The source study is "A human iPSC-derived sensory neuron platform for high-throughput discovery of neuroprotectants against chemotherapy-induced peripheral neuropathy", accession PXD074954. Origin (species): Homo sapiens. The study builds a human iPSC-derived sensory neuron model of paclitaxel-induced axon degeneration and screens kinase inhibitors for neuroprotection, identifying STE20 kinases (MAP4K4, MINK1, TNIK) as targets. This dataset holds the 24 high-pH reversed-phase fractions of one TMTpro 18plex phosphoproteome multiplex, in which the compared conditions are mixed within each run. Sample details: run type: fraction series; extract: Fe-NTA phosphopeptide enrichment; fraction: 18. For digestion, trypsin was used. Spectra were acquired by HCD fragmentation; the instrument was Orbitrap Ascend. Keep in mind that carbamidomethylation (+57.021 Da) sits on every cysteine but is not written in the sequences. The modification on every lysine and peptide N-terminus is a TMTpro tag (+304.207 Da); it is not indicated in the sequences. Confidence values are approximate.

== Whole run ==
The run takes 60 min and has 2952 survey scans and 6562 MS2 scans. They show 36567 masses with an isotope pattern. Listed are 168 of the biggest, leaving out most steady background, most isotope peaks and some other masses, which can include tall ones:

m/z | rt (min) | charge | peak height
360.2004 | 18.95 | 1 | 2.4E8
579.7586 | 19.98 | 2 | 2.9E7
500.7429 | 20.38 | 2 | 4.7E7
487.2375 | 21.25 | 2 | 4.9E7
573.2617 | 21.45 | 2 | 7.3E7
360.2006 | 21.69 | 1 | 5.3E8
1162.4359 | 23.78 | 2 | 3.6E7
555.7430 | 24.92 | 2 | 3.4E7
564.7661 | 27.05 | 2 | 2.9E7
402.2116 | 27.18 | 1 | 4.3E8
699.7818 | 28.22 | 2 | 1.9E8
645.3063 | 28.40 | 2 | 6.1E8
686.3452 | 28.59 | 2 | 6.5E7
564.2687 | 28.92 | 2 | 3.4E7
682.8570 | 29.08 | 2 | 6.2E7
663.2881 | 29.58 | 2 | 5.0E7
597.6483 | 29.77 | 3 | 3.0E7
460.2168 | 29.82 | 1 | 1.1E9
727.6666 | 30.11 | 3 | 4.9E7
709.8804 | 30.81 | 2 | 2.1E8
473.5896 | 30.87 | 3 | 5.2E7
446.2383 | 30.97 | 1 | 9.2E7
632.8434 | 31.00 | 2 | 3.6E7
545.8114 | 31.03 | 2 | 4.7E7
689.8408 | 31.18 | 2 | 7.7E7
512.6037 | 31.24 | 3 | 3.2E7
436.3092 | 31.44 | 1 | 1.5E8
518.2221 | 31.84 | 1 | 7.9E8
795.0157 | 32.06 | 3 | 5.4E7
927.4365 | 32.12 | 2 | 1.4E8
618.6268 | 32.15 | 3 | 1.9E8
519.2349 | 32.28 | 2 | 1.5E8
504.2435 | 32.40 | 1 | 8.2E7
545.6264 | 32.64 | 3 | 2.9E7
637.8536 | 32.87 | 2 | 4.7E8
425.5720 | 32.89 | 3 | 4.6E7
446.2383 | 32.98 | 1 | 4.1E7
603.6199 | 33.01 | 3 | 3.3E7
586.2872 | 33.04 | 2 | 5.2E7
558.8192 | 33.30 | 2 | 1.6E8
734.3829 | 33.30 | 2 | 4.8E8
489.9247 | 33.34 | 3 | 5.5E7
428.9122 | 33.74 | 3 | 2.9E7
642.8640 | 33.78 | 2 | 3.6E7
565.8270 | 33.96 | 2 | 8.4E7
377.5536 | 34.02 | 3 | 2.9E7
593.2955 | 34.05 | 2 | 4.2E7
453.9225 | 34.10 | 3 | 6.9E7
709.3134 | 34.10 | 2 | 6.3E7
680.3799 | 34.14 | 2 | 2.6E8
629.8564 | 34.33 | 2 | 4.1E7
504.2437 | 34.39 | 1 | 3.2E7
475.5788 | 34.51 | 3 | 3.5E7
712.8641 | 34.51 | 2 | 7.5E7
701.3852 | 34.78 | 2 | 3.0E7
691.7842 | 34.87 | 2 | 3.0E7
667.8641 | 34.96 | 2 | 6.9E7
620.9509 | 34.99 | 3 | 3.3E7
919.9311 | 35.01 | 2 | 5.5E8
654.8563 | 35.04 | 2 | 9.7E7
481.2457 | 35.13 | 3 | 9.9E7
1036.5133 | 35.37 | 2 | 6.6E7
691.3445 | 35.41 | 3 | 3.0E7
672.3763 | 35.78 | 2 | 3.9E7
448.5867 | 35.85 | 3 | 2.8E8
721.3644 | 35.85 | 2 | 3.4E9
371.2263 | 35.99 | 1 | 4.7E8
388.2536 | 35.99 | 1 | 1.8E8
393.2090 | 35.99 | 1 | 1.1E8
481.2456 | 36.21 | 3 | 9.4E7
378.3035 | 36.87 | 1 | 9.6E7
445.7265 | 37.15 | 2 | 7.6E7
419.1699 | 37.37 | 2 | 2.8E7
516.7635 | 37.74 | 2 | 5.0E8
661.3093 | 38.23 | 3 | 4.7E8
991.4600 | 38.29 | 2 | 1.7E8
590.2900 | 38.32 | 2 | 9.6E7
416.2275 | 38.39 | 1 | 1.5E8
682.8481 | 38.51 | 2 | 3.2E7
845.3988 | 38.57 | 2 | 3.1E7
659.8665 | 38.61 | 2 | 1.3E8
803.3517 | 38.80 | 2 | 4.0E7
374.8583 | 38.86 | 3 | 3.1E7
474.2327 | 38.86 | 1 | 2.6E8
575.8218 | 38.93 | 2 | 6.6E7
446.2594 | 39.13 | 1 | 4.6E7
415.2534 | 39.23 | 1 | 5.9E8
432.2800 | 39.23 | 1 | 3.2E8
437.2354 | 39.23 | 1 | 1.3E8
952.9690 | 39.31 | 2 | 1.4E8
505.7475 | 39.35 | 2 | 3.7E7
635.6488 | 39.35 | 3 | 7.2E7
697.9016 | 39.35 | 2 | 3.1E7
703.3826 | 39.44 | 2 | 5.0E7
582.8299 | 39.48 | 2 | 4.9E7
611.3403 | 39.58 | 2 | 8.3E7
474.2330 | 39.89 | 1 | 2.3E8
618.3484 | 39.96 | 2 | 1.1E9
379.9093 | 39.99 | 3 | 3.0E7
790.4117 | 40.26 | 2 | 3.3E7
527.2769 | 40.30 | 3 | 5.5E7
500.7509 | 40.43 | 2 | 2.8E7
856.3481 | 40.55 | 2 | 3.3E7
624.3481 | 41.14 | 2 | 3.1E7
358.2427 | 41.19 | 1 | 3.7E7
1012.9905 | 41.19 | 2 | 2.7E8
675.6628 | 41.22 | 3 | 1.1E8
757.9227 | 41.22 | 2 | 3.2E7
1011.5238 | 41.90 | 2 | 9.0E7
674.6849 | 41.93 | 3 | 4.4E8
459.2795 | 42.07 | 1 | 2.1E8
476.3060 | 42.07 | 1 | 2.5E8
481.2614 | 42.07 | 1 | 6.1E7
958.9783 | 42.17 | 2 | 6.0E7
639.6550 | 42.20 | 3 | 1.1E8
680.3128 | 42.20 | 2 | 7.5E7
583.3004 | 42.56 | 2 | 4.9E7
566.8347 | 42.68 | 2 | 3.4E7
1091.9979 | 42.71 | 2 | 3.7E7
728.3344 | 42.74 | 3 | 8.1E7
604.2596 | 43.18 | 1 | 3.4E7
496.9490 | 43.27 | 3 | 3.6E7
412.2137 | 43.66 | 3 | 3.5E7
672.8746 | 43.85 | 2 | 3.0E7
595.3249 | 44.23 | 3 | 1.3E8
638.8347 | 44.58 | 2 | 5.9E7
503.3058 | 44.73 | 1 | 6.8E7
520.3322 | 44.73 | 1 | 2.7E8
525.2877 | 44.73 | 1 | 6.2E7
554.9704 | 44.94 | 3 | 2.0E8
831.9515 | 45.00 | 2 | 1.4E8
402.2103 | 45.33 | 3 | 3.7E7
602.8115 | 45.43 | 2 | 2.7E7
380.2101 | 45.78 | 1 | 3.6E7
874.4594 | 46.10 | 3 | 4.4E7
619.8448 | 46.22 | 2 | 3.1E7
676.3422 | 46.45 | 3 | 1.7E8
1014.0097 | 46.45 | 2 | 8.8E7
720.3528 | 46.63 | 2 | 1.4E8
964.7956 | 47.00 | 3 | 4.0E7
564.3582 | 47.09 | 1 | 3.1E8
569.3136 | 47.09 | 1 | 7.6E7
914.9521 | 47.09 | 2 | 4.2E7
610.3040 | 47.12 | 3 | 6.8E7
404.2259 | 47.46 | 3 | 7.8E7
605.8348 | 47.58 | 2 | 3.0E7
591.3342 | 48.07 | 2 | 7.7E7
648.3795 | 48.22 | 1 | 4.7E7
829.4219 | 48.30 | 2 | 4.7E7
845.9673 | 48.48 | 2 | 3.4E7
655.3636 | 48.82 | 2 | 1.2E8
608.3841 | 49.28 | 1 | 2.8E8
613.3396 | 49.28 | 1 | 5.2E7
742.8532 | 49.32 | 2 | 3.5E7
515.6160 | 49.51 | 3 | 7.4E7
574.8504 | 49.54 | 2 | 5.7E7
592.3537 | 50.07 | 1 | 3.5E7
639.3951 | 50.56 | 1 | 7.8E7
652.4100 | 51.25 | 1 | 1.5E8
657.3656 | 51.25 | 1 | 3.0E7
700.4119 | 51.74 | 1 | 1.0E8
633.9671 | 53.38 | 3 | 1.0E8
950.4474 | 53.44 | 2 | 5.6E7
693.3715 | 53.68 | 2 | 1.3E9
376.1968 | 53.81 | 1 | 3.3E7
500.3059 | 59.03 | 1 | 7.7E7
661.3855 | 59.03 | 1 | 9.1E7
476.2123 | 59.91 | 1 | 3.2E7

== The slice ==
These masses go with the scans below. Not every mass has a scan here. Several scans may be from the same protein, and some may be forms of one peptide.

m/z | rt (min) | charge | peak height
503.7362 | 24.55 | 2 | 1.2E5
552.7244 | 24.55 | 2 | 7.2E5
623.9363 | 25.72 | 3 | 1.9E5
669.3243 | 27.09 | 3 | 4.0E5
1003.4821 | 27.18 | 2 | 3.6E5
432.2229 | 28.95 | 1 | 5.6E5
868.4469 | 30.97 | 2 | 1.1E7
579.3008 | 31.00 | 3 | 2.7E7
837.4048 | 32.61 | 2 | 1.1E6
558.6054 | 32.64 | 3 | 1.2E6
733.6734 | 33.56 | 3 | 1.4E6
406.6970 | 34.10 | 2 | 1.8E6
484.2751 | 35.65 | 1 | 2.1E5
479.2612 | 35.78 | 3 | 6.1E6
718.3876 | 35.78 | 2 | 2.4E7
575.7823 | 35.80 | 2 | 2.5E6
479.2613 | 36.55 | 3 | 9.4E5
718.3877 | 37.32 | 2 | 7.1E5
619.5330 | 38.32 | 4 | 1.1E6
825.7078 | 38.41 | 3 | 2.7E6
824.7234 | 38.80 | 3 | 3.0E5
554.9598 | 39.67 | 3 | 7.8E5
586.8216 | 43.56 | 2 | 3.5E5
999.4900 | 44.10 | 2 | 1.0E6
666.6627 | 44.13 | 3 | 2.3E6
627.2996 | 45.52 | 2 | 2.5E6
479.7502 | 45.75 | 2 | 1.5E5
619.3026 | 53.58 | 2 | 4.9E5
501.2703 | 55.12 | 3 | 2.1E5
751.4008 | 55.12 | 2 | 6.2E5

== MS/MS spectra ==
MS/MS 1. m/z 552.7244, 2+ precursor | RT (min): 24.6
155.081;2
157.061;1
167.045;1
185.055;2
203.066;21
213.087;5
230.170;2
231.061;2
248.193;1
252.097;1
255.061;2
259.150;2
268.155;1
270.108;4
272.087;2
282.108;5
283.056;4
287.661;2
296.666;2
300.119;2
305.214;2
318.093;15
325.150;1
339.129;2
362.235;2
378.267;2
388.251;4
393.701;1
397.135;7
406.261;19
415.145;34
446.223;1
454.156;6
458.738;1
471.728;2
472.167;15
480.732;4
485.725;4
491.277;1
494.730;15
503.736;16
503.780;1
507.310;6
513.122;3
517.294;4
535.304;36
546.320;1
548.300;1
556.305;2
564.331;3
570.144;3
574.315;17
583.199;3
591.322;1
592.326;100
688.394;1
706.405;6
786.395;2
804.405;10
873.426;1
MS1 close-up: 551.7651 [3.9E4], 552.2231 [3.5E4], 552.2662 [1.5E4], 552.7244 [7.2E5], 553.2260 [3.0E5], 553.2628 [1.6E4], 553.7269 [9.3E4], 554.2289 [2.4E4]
Candidate: TEGPDS[Phospho]D (0.99)
Protein: Cellular tumor antigen p53 (TP53, P04637)
Interpreted peaks: y4 513.122, y5 570.144, b1 406.261, b2 535.304, b3 592.326, b5 804.405, y2-H3PO4 203.066, y3-H3PO4 318.093, y4-H3PO4 415.145, y5-H3PO4 472.167, b2-H2O 517.294, b3-H2O 574.315, b5-H2O 786.395, b6-H3PO4 873.426, a1 378.267, a2 507.310, a3 564.331, prec-H3PO4++ 503.736, GP internal 155.081, PD internal 213.087, GPD internal 270.108, tag ion 305.214

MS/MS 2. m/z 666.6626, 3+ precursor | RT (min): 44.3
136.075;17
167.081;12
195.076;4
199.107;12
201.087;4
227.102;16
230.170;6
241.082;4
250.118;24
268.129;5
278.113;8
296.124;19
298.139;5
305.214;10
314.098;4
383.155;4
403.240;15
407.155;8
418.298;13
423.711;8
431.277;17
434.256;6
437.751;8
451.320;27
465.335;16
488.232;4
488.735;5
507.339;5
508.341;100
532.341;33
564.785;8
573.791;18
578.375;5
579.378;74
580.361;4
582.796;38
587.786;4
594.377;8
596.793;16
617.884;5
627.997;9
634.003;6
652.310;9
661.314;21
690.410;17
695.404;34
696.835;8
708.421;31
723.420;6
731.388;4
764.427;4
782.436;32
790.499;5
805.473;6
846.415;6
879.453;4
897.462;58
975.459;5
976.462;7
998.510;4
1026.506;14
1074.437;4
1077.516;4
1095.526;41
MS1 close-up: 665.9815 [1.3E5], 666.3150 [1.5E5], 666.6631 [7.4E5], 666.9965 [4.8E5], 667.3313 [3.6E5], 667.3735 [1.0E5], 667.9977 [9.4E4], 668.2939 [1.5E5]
Candidate: LNYSDES[Phospho]PEAGK (0.99)
Protein: Sentrin-specific protease 6 (SENP6, Q9GZR1)
Interpreted peaks: y1 451.320, y2 508.341, y3 579.378, y4 708.421, y5 805.473, y5++ 403.240, b1 418.298, b2 532.341, b3 695.404, b4 782.436, b5 897.462, b6 1026.506, y4-H2O 690.410, y6-H3PO4++ 437.751, b4-H2O 764.427, b5-H2O 879.453, b7-H3PO4 1095.526, a6 998.510, prec-H3PO4+++ 634.003, PE-CO internal 199.107, EA internal 201.087, PE internal 227.102, NY-CO internal 250.118, NY internal 278.113, PEA internal 298.139, immonium Y 136.075, tag ion 305.214

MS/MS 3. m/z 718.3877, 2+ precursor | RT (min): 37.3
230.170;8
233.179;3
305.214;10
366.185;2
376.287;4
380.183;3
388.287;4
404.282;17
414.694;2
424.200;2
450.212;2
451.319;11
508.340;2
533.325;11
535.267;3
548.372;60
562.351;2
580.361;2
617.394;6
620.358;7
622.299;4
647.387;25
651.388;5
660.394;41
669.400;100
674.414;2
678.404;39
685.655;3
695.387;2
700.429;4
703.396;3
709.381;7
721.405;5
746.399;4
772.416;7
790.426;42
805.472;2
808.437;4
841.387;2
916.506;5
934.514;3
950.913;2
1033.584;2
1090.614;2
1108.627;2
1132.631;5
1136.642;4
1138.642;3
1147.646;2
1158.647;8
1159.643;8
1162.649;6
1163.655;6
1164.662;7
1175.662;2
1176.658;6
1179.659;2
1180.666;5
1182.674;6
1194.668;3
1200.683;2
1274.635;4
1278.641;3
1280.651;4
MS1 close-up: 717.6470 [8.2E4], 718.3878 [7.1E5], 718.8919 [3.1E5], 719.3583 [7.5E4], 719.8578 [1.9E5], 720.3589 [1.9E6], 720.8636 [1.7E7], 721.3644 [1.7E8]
Candidate: VESTS[Phospho]PK (0.99)
Protein: Lysine-specific demethylase 5C (KDM5C, P41229)
Interpreted peaks: y1 451.319, y2 548.372, b1 404.282, b2 533.325, b3 620.358, b4 721.405, y3-H3PO4 617.394, y5-H3PO4 805.472, y6-H3PO4 934.514, b4-H2O 703.396, b5-H3PO4 790.426, a1 376.287, prec-H3PO4++ 669.400, prec-H2O++ 709.381, tag ion 305.214

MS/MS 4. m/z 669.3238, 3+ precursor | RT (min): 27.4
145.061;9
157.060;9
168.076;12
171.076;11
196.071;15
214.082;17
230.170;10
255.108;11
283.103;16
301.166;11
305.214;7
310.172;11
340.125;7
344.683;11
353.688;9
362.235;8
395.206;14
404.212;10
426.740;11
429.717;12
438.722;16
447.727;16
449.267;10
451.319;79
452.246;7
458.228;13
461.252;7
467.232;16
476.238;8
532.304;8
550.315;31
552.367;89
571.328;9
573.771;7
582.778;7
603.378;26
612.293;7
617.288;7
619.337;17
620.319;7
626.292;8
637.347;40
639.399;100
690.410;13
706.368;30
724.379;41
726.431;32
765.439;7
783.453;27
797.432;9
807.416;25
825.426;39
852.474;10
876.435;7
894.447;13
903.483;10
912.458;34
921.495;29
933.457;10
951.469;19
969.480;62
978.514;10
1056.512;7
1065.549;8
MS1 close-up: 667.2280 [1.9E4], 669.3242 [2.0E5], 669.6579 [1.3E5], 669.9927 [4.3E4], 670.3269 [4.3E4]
Candidate: GSTSSTSGSS[Phospho]GSSTK (0.98)
Protein: SAFB-like transcription modulator (SLTM, Q9NWH9)
Interpreted peaks: y1 451.319, y2 552.367, y3 639.399, y4 726.431, y5 783.453, b1 362.235, b2 449.267, b3 550.315, b4 637.347, b5 724.379, b6 825.426, b7 912.458, b8 969.480, b9 1056.512, y5-H2O 765.439, y6-H3PO4 852.474, y6-H3PO4++ 426.740, b3-H2O 532.304, b4-H2O 619.337, b5-H2O 706.368, b6-H2O 807.416, b7-H2O 894.447, b8-H2O 951.469, a6 797.432, SG internal 145.061, tag ion 305.214

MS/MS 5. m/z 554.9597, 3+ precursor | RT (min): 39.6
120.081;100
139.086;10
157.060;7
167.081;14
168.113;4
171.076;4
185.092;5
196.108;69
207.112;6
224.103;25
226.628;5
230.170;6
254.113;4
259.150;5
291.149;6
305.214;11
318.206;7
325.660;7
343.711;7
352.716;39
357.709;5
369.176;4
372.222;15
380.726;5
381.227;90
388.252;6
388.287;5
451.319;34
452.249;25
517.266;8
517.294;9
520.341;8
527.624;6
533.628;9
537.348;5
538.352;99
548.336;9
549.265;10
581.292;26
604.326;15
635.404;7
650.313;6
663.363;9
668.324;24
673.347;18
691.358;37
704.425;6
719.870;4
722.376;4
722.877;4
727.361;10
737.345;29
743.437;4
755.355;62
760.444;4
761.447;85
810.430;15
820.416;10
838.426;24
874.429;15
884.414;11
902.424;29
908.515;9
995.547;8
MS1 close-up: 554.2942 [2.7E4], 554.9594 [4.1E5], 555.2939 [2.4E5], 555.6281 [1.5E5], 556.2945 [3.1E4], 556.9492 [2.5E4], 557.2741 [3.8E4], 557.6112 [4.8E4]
Candidate: M[Oxidation]ESSFGS[Dehydrated]PSK (0.90)
Protein: Activating transcription factor 7-interacting protein 1 (ATF7IP, Q6VMQ6)
Interpreted peaks: y1 451.319, y2 538.352, y3 635.404, y3++ 318.206, y4 704.425, y4++ 352.716, y5 761.447, y5++ 381.227, y6 908.515, y7 995.547, b1 452.249, b2 581.292, b3 668.324, b4 755.355, b5 902.424, y2-H2O 520.341, y4-H2O++ 343.711, y5-H2O 743.437, y5-H2O++ 372.222, b2-CH4SO 517.294, b3-CH4SO 604.326, b3-H2O 650.313, b4-CH4SO 691.358, b4-H2O 737.345, b5-CH4SO 838.426, b5-H2O 884.414, a4 727.361, a5 874.429, prec-CH4SO+++ 533.628, S[Dehydrated]P-CO internal 139.086, S[Dehydrated]P internal 167.081, PS internal 185.092, GS[Dehydrated]P internal 224.103, S[Dehydrated]PS internal 254.113, immonium F 120.081, tag ion 305.214

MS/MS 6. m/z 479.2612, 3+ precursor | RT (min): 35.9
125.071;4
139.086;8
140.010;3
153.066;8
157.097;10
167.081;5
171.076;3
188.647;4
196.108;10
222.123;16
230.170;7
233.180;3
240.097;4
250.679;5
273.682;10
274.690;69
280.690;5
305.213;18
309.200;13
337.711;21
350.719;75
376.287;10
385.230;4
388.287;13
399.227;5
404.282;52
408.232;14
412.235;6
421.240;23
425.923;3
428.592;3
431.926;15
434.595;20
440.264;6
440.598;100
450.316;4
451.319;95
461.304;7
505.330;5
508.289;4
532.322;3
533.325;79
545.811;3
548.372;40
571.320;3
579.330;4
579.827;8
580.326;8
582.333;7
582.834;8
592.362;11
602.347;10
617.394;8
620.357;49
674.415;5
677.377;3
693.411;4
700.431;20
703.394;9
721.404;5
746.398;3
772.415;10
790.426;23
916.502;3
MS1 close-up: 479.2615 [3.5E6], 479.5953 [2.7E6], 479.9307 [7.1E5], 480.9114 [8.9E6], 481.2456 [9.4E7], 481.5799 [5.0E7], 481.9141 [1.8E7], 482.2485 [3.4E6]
The same neutral mass as scan 3, at another charge. Recurring here: scan 3's b1, b2, b3, b4, y1 and y2.
Candidate: VESTS[Phospho]PK (0.95)
Protein: Lysine-specific demethylase 5C (KDM5C, P41229)
Interpreted peaks: y1 451.319, y2 548.372, y2++ 274.690, b1 404.282, b2 533.325, b3 620.357, b4 721.404, y3-H3PO4 617.394, y3-H3PO4++ 309.200, b3-H2O 602.347, b4-H2O 703.394, b5-H3PO4 790.426, a1 376.287, a2 505.330, a3 592.362, a4 693.411, tag ion 305.213

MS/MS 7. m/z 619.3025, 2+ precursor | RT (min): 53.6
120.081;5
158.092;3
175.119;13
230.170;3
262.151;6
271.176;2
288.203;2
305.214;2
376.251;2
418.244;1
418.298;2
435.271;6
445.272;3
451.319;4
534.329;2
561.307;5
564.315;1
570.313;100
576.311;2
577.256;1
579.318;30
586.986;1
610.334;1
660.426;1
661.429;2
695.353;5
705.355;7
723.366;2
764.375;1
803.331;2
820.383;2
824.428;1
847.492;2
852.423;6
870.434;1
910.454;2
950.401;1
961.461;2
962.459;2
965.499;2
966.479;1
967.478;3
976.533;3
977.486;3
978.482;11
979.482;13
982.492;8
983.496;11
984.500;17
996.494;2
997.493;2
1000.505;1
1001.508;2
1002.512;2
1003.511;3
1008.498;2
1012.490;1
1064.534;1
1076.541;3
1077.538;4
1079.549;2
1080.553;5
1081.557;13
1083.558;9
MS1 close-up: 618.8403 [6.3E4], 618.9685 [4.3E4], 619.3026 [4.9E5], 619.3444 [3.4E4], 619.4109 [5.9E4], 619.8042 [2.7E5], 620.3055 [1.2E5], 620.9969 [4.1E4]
Candidate: AS[Phospho]MEFLR (0.99)
Protein: Potassium voltage-gated channel subfamily KQT member 2 (KCNQ2, O43526)
Interpreted peaks: y1 175.119, y2 288.203, y3 435.271, y4 564.315, y5 695.353, b1 376.251, b4 803.331, b5 950.401, y1-NH3 158.092, y2-NH3 271.176, y3-NH3 418.244, y6-H3PO4 764.375, b2-H3PO4 445.272, b3-H3PO4 576.311, b4-H3PO4 705.355, b5-H3PO4 852.423, b6-H3PO4 965.499, prec-H3PO4++ 570.313, immonium F 120.081, tag ion 305.214

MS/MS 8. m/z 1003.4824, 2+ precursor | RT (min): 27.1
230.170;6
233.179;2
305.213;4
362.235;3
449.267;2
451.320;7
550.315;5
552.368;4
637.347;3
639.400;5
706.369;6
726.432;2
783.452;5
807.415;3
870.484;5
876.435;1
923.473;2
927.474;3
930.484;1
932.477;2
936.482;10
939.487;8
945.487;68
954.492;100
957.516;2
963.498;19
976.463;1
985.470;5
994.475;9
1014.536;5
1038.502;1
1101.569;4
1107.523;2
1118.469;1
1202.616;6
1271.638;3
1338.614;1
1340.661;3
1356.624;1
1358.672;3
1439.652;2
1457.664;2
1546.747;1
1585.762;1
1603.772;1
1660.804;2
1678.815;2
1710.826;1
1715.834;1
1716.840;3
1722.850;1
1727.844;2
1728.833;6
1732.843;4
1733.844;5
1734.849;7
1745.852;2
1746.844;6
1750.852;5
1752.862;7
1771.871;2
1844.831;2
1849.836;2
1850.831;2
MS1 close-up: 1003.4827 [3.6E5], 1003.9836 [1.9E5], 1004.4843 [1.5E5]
Same neutral mass as scan 4, at another charge and at about the same time. A modification may sit on another residue here, which would move the fragments between the two sites. Shared peaks include that scan's b2, b3, b4, y1, y2, y3, y4 and y5.
Candidate: GSTSS[Phospho]TSGSSGSSTK (0.95)
Protein: SAFB-like transcription modulator (SLTM, Q9NWH9)
Interpreted peaks: y1 451.320, y2 552.368, y3 639.400, y4 726.432, y5 783.452, y6 870.484, y7 957.516, y8 1014.536, y9 1101.569, y10 1202.616, b1 362.235, b2 449.267, b3 550.315, b4 637.347, y11-H3PO4 1271.638, y12-H3PO4 1358.672, y14-H3PO4 1546.747, b5-H3PO4 706.369, b6-H3PO4 807.415, b9-H3PO4 1038.502, b9-H2O 1118.469, b13-H3PO4 1356.624, b14-H3PO4 1457.664, prec-H3PO4++ 954.492, prec-H2O++ 994.475, tag ion 305.213

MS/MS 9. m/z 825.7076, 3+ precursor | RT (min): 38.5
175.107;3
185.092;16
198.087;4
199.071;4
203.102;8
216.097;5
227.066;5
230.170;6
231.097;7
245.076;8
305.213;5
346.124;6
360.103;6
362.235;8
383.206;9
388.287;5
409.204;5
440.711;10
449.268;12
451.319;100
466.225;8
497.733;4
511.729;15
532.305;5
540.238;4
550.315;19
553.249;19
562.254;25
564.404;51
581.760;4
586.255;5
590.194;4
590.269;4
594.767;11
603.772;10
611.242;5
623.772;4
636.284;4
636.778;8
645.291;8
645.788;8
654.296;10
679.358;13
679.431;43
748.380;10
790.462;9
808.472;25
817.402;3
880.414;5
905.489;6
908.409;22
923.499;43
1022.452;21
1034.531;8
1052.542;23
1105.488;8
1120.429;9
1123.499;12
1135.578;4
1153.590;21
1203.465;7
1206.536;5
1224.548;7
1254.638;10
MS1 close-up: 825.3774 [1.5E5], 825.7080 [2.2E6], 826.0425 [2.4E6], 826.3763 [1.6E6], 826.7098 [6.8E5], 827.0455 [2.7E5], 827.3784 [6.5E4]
Candidate: GSTES[Phospho]CNTTTEDEDLK (0.99)
Protein: Calcium/calmodulin-dependent protein kinase type II subunit gamma (CAMK2G, Q13555)
Interpreted peaks: y1 451.319, y2 564.404, y3 679.431, y4 808.472, y5 923.499, y6 1052.542, y7 1153.590, y8 1254.638, b1 362.235, b2 449.268, b3 550.315, b4 679.358, b7 1120.429, y4-H2O 790.462, y5-H2O 905.489, y6-H2O 1034.531, y7-H2O 1135.578, b3-H2O 532.305, b5-H3PO4 748.380, b6-H3PO4 908.409, b7-H3PO4 1022.452, b8-H3PO4 1123.499, b8-H2O 1203.465, b9-H3PO4 1224.548, TT-CO internal 175.107, TT-H2O internal 185.092, NT-H2O internal 198.087, TT internal 203.102, NT internal 216.097, ED-H2O internal 227.066, TE internal 231.097, ED internal 245.076, TED internal 346.124, DED internal 360.103, tag ion 305.213

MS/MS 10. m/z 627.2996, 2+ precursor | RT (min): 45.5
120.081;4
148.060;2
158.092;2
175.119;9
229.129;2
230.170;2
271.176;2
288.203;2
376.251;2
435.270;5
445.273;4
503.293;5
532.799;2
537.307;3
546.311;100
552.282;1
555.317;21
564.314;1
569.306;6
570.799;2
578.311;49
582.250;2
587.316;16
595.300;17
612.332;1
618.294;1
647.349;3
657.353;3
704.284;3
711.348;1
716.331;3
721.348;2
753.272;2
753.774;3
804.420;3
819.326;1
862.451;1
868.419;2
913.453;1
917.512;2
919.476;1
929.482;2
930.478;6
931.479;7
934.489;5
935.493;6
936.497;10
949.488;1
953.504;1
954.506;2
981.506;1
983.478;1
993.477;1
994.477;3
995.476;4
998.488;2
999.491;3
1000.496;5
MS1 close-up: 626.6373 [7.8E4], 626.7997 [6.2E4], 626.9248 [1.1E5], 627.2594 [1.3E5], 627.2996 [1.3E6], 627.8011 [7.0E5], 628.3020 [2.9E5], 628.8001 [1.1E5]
Against scan 7, the neutral mass is about 15.99 Da heavier. The peaks in common include scan 7's b1, y1, y2, y3 and y4. Shifted by that mass: scan 7's b4 to 819.326, y5 to 711.348.
Candidate: AS[Phospho]M[Oxidation]EFLR (0.99)
Protein: Potassium voltage-gated channel subfamily KQT member 2 (KCNQ2, O43526)
Interpreted peaks: y1 175.119, y2 288.203, y3 435.270, y4 564.314, y5 711.348, b1 376.251, b4 819.326, y1-NH3 158.092, y2-NH3 271.176, y5-CH4SO 647.349, b2-H3PO4 445.273, b4-H3PO4 721.348, b5-H3PO4 868.419, b6-H3PO4 981.506, prec-H3PO4++ 578.311, prec-CH4SO++ 595.300, prec-H2O++ 618.294, immonium F 120.081

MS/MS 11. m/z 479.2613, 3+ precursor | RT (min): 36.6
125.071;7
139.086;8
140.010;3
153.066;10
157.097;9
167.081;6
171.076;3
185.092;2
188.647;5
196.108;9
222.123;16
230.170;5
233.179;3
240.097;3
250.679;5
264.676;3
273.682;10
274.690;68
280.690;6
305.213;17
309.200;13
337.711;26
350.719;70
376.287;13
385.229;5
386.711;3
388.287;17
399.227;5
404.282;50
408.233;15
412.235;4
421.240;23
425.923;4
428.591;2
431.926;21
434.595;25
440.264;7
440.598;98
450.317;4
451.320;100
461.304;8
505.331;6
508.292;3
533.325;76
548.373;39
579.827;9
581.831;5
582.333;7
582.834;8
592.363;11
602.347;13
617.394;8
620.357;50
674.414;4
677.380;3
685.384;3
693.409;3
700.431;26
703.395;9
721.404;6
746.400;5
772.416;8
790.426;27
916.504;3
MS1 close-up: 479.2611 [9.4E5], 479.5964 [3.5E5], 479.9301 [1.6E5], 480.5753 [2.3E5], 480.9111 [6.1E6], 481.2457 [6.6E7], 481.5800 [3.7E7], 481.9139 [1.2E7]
Same precursor as scan 6. The peaks in common include scan 6's b1, b2, b3, b4, y1, y2 and y2++.
Candidate: VESTS[Phospho]PK (0.95)
Protein: Lysine-specific demethylase 5C (KDM5C, P41229)
Interpreted peaks: y1 451.320, y2 548.373, y2++ 274.690, b1 404.282, b2 533.325, b3 620.357, b4 721.404, y3-H3PO4 617.394, y3-H3PO4++ 309.200, b3-H2O 602.347, b4-H2O 703.395, b5-H3PO4 790.426, a1 376.287, a2 505.331, a3 592.363, a4 693.409, tag ion 305.213

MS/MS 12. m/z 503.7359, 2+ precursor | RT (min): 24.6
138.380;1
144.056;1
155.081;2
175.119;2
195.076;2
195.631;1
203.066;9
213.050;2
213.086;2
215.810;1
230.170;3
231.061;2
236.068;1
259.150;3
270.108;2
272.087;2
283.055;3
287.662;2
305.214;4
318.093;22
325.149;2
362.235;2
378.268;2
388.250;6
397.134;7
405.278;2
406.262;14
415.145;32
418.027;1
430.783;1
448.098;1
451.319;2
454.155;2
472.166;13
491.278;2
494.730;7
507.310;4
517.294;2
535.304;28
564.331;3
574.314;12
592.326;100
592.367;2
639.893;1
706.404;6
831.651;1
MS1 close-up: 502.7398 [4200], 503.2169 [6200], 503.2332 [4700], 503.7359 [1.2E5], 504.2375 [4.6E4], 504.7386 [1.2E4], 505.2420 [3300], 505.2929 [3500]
Against scan 1, the neutral mass is about 97.98 Da lighter. The peaks in common include that scan's b1, b2 and b3. Shifted by that mass: scan 1's y4 to 415.145, y5 to 472.166.
Candidate: TEGPDS[Dehydrated]D (0.80); TEGPDSD[Dehydrated] (0.05)
These differ only in where the modification sits.
Protein: Cellular tumor antigen p53 (TP53, P04637)
Interpreted peaks (top candidate): y2 203.066, y3 318.093, y4 415.145, y5 472.166, b1 406.262, b2 535.304, b3 592.326, y4-H2O 397.134, y5-H2O 454.155, b2-H2O 517.294, b3-H2O 574.314, a1 378.268, a2 507.310, a3 564.331, prec-H2O++ 494.730, GP internal 155.081, PD internal 213.086, GPD internal 270.108, tag ion 305.214

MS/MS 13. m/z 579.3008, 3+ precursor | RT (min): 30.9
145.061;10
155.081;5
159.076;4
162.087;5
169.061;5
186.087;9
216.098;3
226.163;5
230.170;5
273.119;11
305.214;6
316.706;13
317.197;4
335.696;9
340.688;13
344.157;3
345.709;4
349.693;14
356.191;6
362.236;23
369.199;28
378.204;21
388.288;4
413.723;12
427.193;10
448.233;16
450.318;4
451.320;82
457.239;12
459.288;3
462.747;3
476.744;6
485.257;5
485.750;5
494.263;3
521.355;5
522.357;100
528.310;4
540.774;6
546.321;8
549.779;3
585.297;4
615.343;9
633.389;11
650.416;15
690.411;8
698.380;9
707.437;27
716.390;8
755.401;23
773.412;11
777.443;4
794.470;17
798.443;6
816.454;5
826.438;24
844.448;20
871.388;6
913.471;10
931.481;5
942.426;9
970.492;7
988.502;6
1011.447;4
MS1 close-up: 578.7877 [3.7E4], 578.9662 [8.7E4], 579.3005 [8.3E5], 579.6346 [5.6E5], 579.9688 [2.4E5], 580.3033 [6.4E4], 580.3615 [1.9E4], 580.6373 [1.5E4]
Candidate: GPSS[Phospho]TGASGQAK (0.80); GPSST[Phospho]GASGQAK (0.15)
These differ only in where the modification sits.
Protein: SAFB-like transcription modulator (SLTM, Q9NWH9)
Interpreted peaks (top candidate): y1 451.320, y1++ 226.163, y2 522.357, y3 650.416, y4 707.437, y5 794.470, b1 362.236, b2 459.288, b3 546.321, b6 871.388, b7 942.426, y3-NH3 633.389, y3-NH3++ 317.197, y4-NH3 690.411, y4-NH3++ 345.709, y5-NH3 777.443, b3-H2O 528.310, b4-H3PO4 615.343, b5-H3PO4 716.390, b6-H3PO4 773.412, b7-H3PO4 844.448, b8-H3PO4 931.481, b8-H2O 1011.447, b9-H3PO4 988.502, SG internal 145.061, TG internal 159.076, GQ internal 186.087, GAS internal 216.098, SGQ internal 273.119, ASGQ internal 344.157, tag ion 305.214

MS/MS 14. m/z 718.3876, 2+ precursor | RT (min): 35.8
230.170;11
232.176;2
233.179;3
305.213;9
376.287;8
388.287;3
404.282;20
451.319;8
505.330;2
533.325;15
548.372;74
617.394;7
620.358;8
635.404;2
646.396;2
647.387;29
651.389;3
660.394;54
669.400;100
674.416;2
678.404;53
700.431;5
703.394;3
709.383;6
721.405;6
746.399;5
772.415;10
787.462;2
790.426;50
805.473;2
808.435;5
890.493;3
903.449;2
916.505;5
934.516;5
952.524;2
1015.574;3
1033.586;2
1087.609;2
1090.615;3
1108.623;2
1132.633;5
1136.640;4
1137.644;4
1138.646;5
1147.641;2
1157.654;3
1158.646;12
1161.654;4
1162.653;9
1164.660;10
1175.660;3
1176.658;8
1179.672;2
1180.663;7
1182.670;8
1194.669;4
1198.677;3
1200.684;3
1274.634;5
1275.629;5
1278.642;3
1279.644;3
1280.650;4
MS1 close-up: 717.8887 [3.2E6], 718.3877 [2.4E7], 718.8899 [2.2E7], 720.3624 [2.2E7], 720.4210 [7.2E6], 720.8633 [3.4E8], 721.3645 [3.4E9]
The same precursor as scan 3, but 2 min earlier. Shared peaks include scan 3's b1, b2, b3, b4, y1 and y2.
Candidate: VESTS[Phospho]PK (0.95)
Protein: Lysine-specific demethylase 5C (KDM5C, P41229)
Interpreted peaks: y1 451.319, y2 548.372, y5 903.449, b1 404.282, b2 533.325, b3 620.358, b4 721.405, y3-H3PO4 617.394, y5-H3PO4 805.473, y6-H3PO4 934.516, b4-H2O 703.394, b5-H3PO4 790.426, a1 376.287, a2 505.330, prec-H3PO4++ 669.400, prec-H2O++ 709.383, tag ion 305.213

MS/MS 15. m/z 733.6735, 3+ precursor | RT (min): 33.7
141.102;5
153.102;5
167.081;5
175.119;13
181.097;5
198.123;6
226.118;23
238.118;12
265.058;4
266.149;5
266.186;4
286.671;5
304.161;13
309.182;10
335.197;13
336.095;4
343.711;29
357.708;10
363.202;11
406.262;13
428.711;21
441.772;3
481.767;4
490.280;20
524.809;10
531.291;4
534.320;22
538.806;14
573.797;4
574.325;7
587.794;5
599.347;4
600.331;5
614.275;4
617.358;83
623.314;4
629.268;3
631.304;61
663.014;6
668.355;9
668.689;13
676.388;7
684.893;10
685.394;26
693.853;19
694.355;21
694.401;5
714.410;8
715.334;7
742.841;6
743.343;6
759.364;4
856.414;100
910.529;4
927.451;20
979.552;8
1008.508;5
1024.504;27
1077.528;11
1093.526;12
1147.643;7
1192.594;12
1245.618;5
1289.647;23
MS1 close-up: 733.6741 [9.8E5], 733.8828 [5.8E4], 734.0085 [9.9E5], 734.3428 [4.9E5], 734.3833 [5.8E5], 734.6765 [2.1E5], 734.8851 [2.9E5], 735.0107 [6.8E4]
Candidate: TQT[Phospho]PPVS[Phospho]PAPQPTEER (0.99)
Protein: Src substrate cortactin (CTTN, Q14247)
Interpreted peaks: y1 175.119, y2 304.161, y5 631.304, y6 759.364, y7 856.414, y7++ 428.711, y8 927.451, y9 1024.504, y13++ 742.841, b1 406.262, b2 534.320, b3 715.334, b6 1008.508, y5-NH3 614.275, y10-H3PO4 1093.526, y11-H3PO4 1192.594, y12-H3PO4 1289.647, y13-H3PO4++ 693.853, b3-H3PO4 617.358, b4-H3PO4 714.410, b6-H3PO4 910.529, b7-H3PO4 1077.528, b9-H3PO4 1245.618, PQ-CO internal 198.123, PQ internal 226.118, S[Phospho]P internal 265.058, PAP internal 266.149, S[Phospho]PA internal 336.095, PPVS[Phospho]PA internal 629.268, y13-H3PO4++ iso1 694.355, y13++ iso1 743.343

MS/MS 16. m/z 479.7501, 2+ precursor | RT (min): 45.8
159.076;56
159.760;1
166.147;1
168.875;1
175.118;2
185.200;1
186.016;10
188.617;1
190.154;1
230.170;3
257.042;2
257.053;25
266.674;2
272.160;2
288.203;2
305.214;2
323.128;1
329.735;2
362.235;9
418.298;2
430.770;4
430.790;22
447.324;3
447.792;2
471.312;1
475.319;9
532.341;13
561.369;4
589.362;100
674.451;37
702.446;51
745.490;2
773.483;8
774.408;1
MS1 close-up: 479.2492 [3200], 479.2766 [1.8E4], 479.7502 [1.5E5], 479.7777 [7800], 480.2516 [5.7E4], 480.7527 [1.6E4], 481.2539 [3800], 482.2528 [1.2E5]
Candidate: GLGGLAS[Phospho] (0.99)
Protein: Zinc finger protein 579 (ZNF579, Q8NAF0)
Interpreted peaks: y1 186.016, y2 257.053, b1 362.235, b2 475.319, b3 532.341, b4 589.362, b5 702.446, b6 773.483, y2-H3PO4 159.076, y3-H3PO4 272.160, a2 447.324, a4 561.369, a5 674.451, a6 745.490, tag ion 305.214

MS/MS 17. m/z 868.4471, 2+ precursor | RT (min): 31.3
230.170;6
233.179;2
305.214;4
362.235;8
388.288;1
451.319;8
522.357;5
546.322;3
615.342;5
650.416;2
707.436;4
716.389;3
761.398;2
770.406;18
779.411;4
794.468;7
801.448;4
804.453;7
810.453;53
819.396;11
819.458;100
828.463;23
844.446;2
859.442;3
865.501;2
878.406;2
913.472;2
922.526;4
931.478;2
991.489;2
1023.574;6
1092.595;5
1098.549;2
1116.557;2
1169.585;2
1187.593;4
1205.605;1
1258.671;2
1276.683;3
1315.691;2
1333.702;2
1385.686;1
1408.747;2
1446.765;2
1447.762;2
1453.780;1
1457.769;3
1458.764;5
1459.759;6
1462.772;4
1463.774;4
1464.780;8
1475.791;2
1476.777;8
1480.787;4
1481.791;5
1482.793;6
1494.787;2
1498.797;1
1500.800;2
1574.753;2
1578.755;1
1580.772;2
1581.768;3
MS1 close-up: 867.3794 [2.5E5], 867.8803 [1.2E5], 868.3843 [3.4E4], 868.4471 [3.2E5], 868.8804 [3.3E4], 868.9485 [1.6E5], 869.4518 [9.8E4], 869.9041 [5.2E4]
Candidate: GPSS[Phospho]TGASGQAK (0.98)
Protein: SAFB-like transcription modulator (SLTM, Q9NWH9)
Interpreted peaks: y1 451.319, y2 522.357, y3 650.416, y4 707.436, y5 794.468, y6 865.501, y7 922.526, y8 1023.574, b1 362.235, b3 546.322, y9-H3PO4 1092.595, y11-H3PO4 1276.683, b4-H3PO4 615.342, b5-H3PO4 716.389, b7-H3PO4 844.446, b8-H3PO4 931.478, b10-H3PO4 1116.557, b11-H3PO4 1187.593, prec-H3PO4++ 819.458, prec-H2O++ 859.442, tag ion 305.214

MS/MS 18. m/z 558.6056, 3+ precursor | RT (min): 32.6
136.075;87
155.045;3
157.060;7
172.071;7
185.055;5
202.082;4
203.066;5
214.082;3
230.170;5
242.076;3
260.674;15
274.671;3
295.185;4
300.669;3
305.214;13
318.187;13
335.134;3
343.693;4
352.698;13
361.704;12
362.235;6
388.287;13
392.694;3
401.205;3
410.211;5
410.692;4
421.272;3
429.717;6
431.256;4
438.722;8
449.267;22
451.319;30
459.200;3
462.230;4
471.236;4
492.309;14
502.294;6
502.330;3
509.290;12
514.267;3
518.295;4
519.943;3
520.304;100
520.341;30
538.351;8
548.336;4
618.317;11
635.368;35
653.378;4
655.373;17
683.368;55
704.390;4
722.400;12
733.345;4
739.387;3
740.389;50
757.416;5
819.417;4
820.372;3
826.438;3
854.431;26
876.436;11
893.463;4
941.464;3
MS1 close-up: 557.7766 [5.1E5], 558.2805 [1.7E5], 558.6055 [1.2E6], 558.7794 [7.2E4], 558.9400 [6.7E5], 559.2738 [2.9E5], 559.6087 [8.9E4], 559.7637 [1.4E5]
Candidate: GSAYGNSDS[Phospho]K (0.99)
Protein: 1-acyl-sn-glycerol-3-phosphate acyltransferase delta (AGPAT4, Q9NRZ5)
Interpreted peaks: y1 451.319, y2 618.317, y3 733.345, y4 820.372, y4++ 410.692, b1 362.235, b2 449.267, b3 520.304, b4 683.368, b5 740.389, b6 854.431, b7 941.464, y2-H3PO4 520.341, y2-H3PO4++ 260.674, y3-H3PO4 635.368, y3-H3PO4++ 318.187, y4-H3PO4 722.400, y4-H3PO4++ 361.704, y5-NH3++ 459.200, y6-H3PO4 893.463, b2-H2O 431.256, b3-H2O 502.294, a2 421.272, a3 492.309, a4 655.373, a6 826.438, GN internal 172.071, SD-H2O internal 185.055, NS internal 202.082, SD internal 203.066, YGN internal 335.134, immonium Y 136.075, tag ion 305.214

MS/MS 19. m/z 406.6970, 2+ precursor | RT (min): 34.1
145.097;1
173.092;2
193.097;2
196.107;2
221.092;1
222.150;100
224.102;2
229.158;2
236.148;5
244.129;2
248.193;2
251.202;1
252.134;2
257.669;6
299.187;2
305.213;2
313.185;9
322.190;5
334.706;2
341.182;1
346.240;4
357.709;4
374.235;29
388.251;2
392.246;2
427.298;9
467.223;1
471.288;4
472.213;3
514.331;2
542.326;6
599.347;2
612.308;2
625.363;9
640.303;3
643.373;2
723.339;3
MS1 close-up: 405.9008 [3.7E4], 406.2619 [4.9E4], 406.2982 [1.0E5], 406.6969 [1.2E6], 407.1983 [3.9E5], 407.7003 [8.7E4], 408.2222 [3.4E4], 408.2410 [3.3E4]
Candidate: unidentified

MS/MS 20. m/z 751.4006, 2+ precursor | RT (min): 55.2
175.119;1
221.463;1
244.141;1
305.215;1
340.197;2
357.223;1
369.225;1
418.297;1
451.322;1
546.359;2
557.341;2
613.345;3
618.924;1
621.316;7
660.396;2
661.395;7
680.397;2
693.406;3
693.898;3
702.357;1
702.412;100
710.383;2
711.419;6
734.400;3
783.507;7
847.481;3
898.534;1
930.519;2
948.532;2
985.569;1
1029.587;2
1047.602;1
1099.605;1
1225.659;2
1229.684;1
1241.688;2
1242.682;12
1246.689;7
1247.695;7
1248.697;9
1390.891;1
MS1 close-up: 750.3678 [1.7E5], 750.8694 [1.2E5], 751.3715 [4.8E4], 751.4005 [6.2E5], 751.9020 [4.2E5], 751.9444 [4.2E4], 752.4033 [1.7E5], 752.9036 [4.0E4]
Candidate: NSDLLTVLS[Phospho]R (0.99)
Protein: Protein furry homolog (FRY, Q5TBA9)
Interpreted peaks: y1 175.119, b3 621.316, b4 734.400, b5 847.481, b6 948.532, b7 1047.602, y2-H3PO4 244.141, y3-H3PO4 357.223, y5-H3PO4 557.341, y7-H3PO4 783.507, y8-H3PO4 898.534, y9-H3PO4 985.569, b6-H2O 930.519, b7-H2O 1029.587, prec-H3PO4++ 702.412, tag ion 305.215

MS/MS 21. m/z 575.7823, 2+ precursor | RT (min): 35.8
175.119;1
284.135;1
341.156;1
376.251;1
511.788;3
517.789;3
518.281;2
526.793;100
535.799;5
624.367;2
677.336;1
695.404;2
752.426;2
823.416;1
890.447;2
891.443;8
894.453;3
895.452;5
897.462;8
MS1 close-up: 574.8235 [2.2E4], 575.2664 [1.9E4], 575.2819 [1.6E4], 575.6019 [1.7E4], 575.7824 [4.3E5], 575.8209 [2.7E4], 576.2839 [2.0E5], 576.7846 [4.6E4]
Candidate: ATFAGGS[Phospho]R (0.98)
Protein: Protein furry homolog (FRY, Q5TBA9)
Interpreted peaks: y1 175.119, b1 376.251, b3 624.367, b4 695.404, b5 752.426, y7-H3PO4 677.336, prec-H3PO4++ 526.793

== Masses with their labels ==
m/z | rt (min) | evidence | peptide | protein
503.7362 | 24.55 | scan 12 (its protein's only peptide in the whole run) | TEGPDS[Dehydrated]D (site uncertain) | TP53 (rests on one peptide)
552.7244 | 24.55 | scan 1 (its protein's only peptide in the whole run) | TEGPDS[Phospho]D | TP53 (rests on one peptide)
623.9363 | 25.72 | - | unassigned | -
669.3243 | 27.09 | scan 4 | GSTSSTSGSS[Phospho]GSSTK | SLTM
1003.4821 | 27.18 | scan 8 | GSTSS[Phospho]TSGSSGSSTK | SLTM
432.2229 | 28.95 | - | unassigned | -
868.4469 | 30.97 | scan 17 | GPSS[Phospho]TGASGQAK | SLTM
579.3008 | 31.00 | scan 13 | GPSS[Phospho]TGASGQAK (site uncertain) | SLTM
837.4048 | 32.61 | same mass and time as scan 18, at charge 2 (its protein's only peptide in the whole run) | GSAYGNSDS[Phospho]K | AGPAT4 (rests on one peptide)
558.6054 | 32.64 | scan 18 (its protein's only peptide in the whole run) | GSAYGNSDS[Phospho]K | AGPAT4 (rests on one peptide)
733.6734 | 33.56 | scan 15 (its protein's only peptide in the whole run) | TQT[Phospho]PPVS[Phospho]PAPQPTEER | CTTN (rests on one peptide)
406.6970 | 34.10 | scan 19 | unassigned | -
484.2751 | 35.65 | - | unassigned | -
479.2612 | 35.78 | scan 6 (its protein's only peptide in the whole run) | VESTS[Phospho]PK | KDM5C (rests on one peptide)
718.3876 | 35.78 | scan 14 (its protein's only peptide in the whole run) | VESTS[Phospho]PK | KDM5C (rests on one peptide)
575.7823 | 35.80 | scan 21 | ATFAGGS[Phospho]R | FRY
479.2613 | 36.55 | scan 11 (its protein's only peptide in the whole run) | VESTS[Phospho]PK | KDM5C (rests on one peptide)
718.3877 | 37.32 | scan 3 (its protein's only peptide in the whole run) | VESTS[Phospho]PK | KDM5C (rests on one peptide)
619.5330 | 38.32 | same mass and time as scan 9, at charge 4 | GSTES[Phospho]CNTTTEDEDLK | CAMK2G
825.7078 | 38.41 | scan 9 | GSTES[Phospho]CNTTTEDEDLK | CAMK2G
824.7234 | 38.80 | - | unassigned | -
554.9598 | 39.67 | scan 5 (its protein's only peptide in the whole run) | M[Oxidation]ESSFGS[Dehydrated]PSK | ATF7IP (rests on one peptide)
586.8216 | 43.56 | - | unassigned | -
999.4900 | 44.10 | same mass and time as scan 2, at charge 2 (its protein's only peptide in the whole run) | LNYSDES[Phospho]PEAGK | SENP6 (rests on one peptide)
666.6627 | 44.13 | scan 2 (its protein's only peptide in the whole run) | LNYSDES[Phospho]PEAGK | SENP6 (rests on one peptide)
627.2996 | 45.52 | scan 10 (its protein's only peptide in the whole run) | AS[Phospho]M[Oxidation]EFLR | KCNQ2 (rests on one peptide)
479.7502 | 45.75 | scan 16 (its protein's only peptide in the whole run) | GLGGLAS[Phospho] | ZNF579 (rests on one peptide)
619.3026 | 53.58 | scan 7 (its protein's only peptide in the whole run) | AS[Phospho]MEFLR | KCNQ2 (rests on one peptide)
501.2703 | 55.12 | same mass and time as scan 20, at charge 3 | NSDLLTVLS[Phospho]R | FRY
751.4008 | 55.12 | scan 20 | NSDLLTVLS[Phospho]R | FRY

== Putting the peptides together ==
- Scans 4, 8, 13 and 17: 2 peptides of SAFB-like transcription modulator (SLTM, Q9NWH9). These scans cover residues 341-352 and 370-384 of its 1034 residues.
- Scans 20 and 21: 2 peptides of Protein furry homolog (FRY, Q5TBA9). These scans cover residues 1928-1937 and 2802-2809 of its 3013 residues.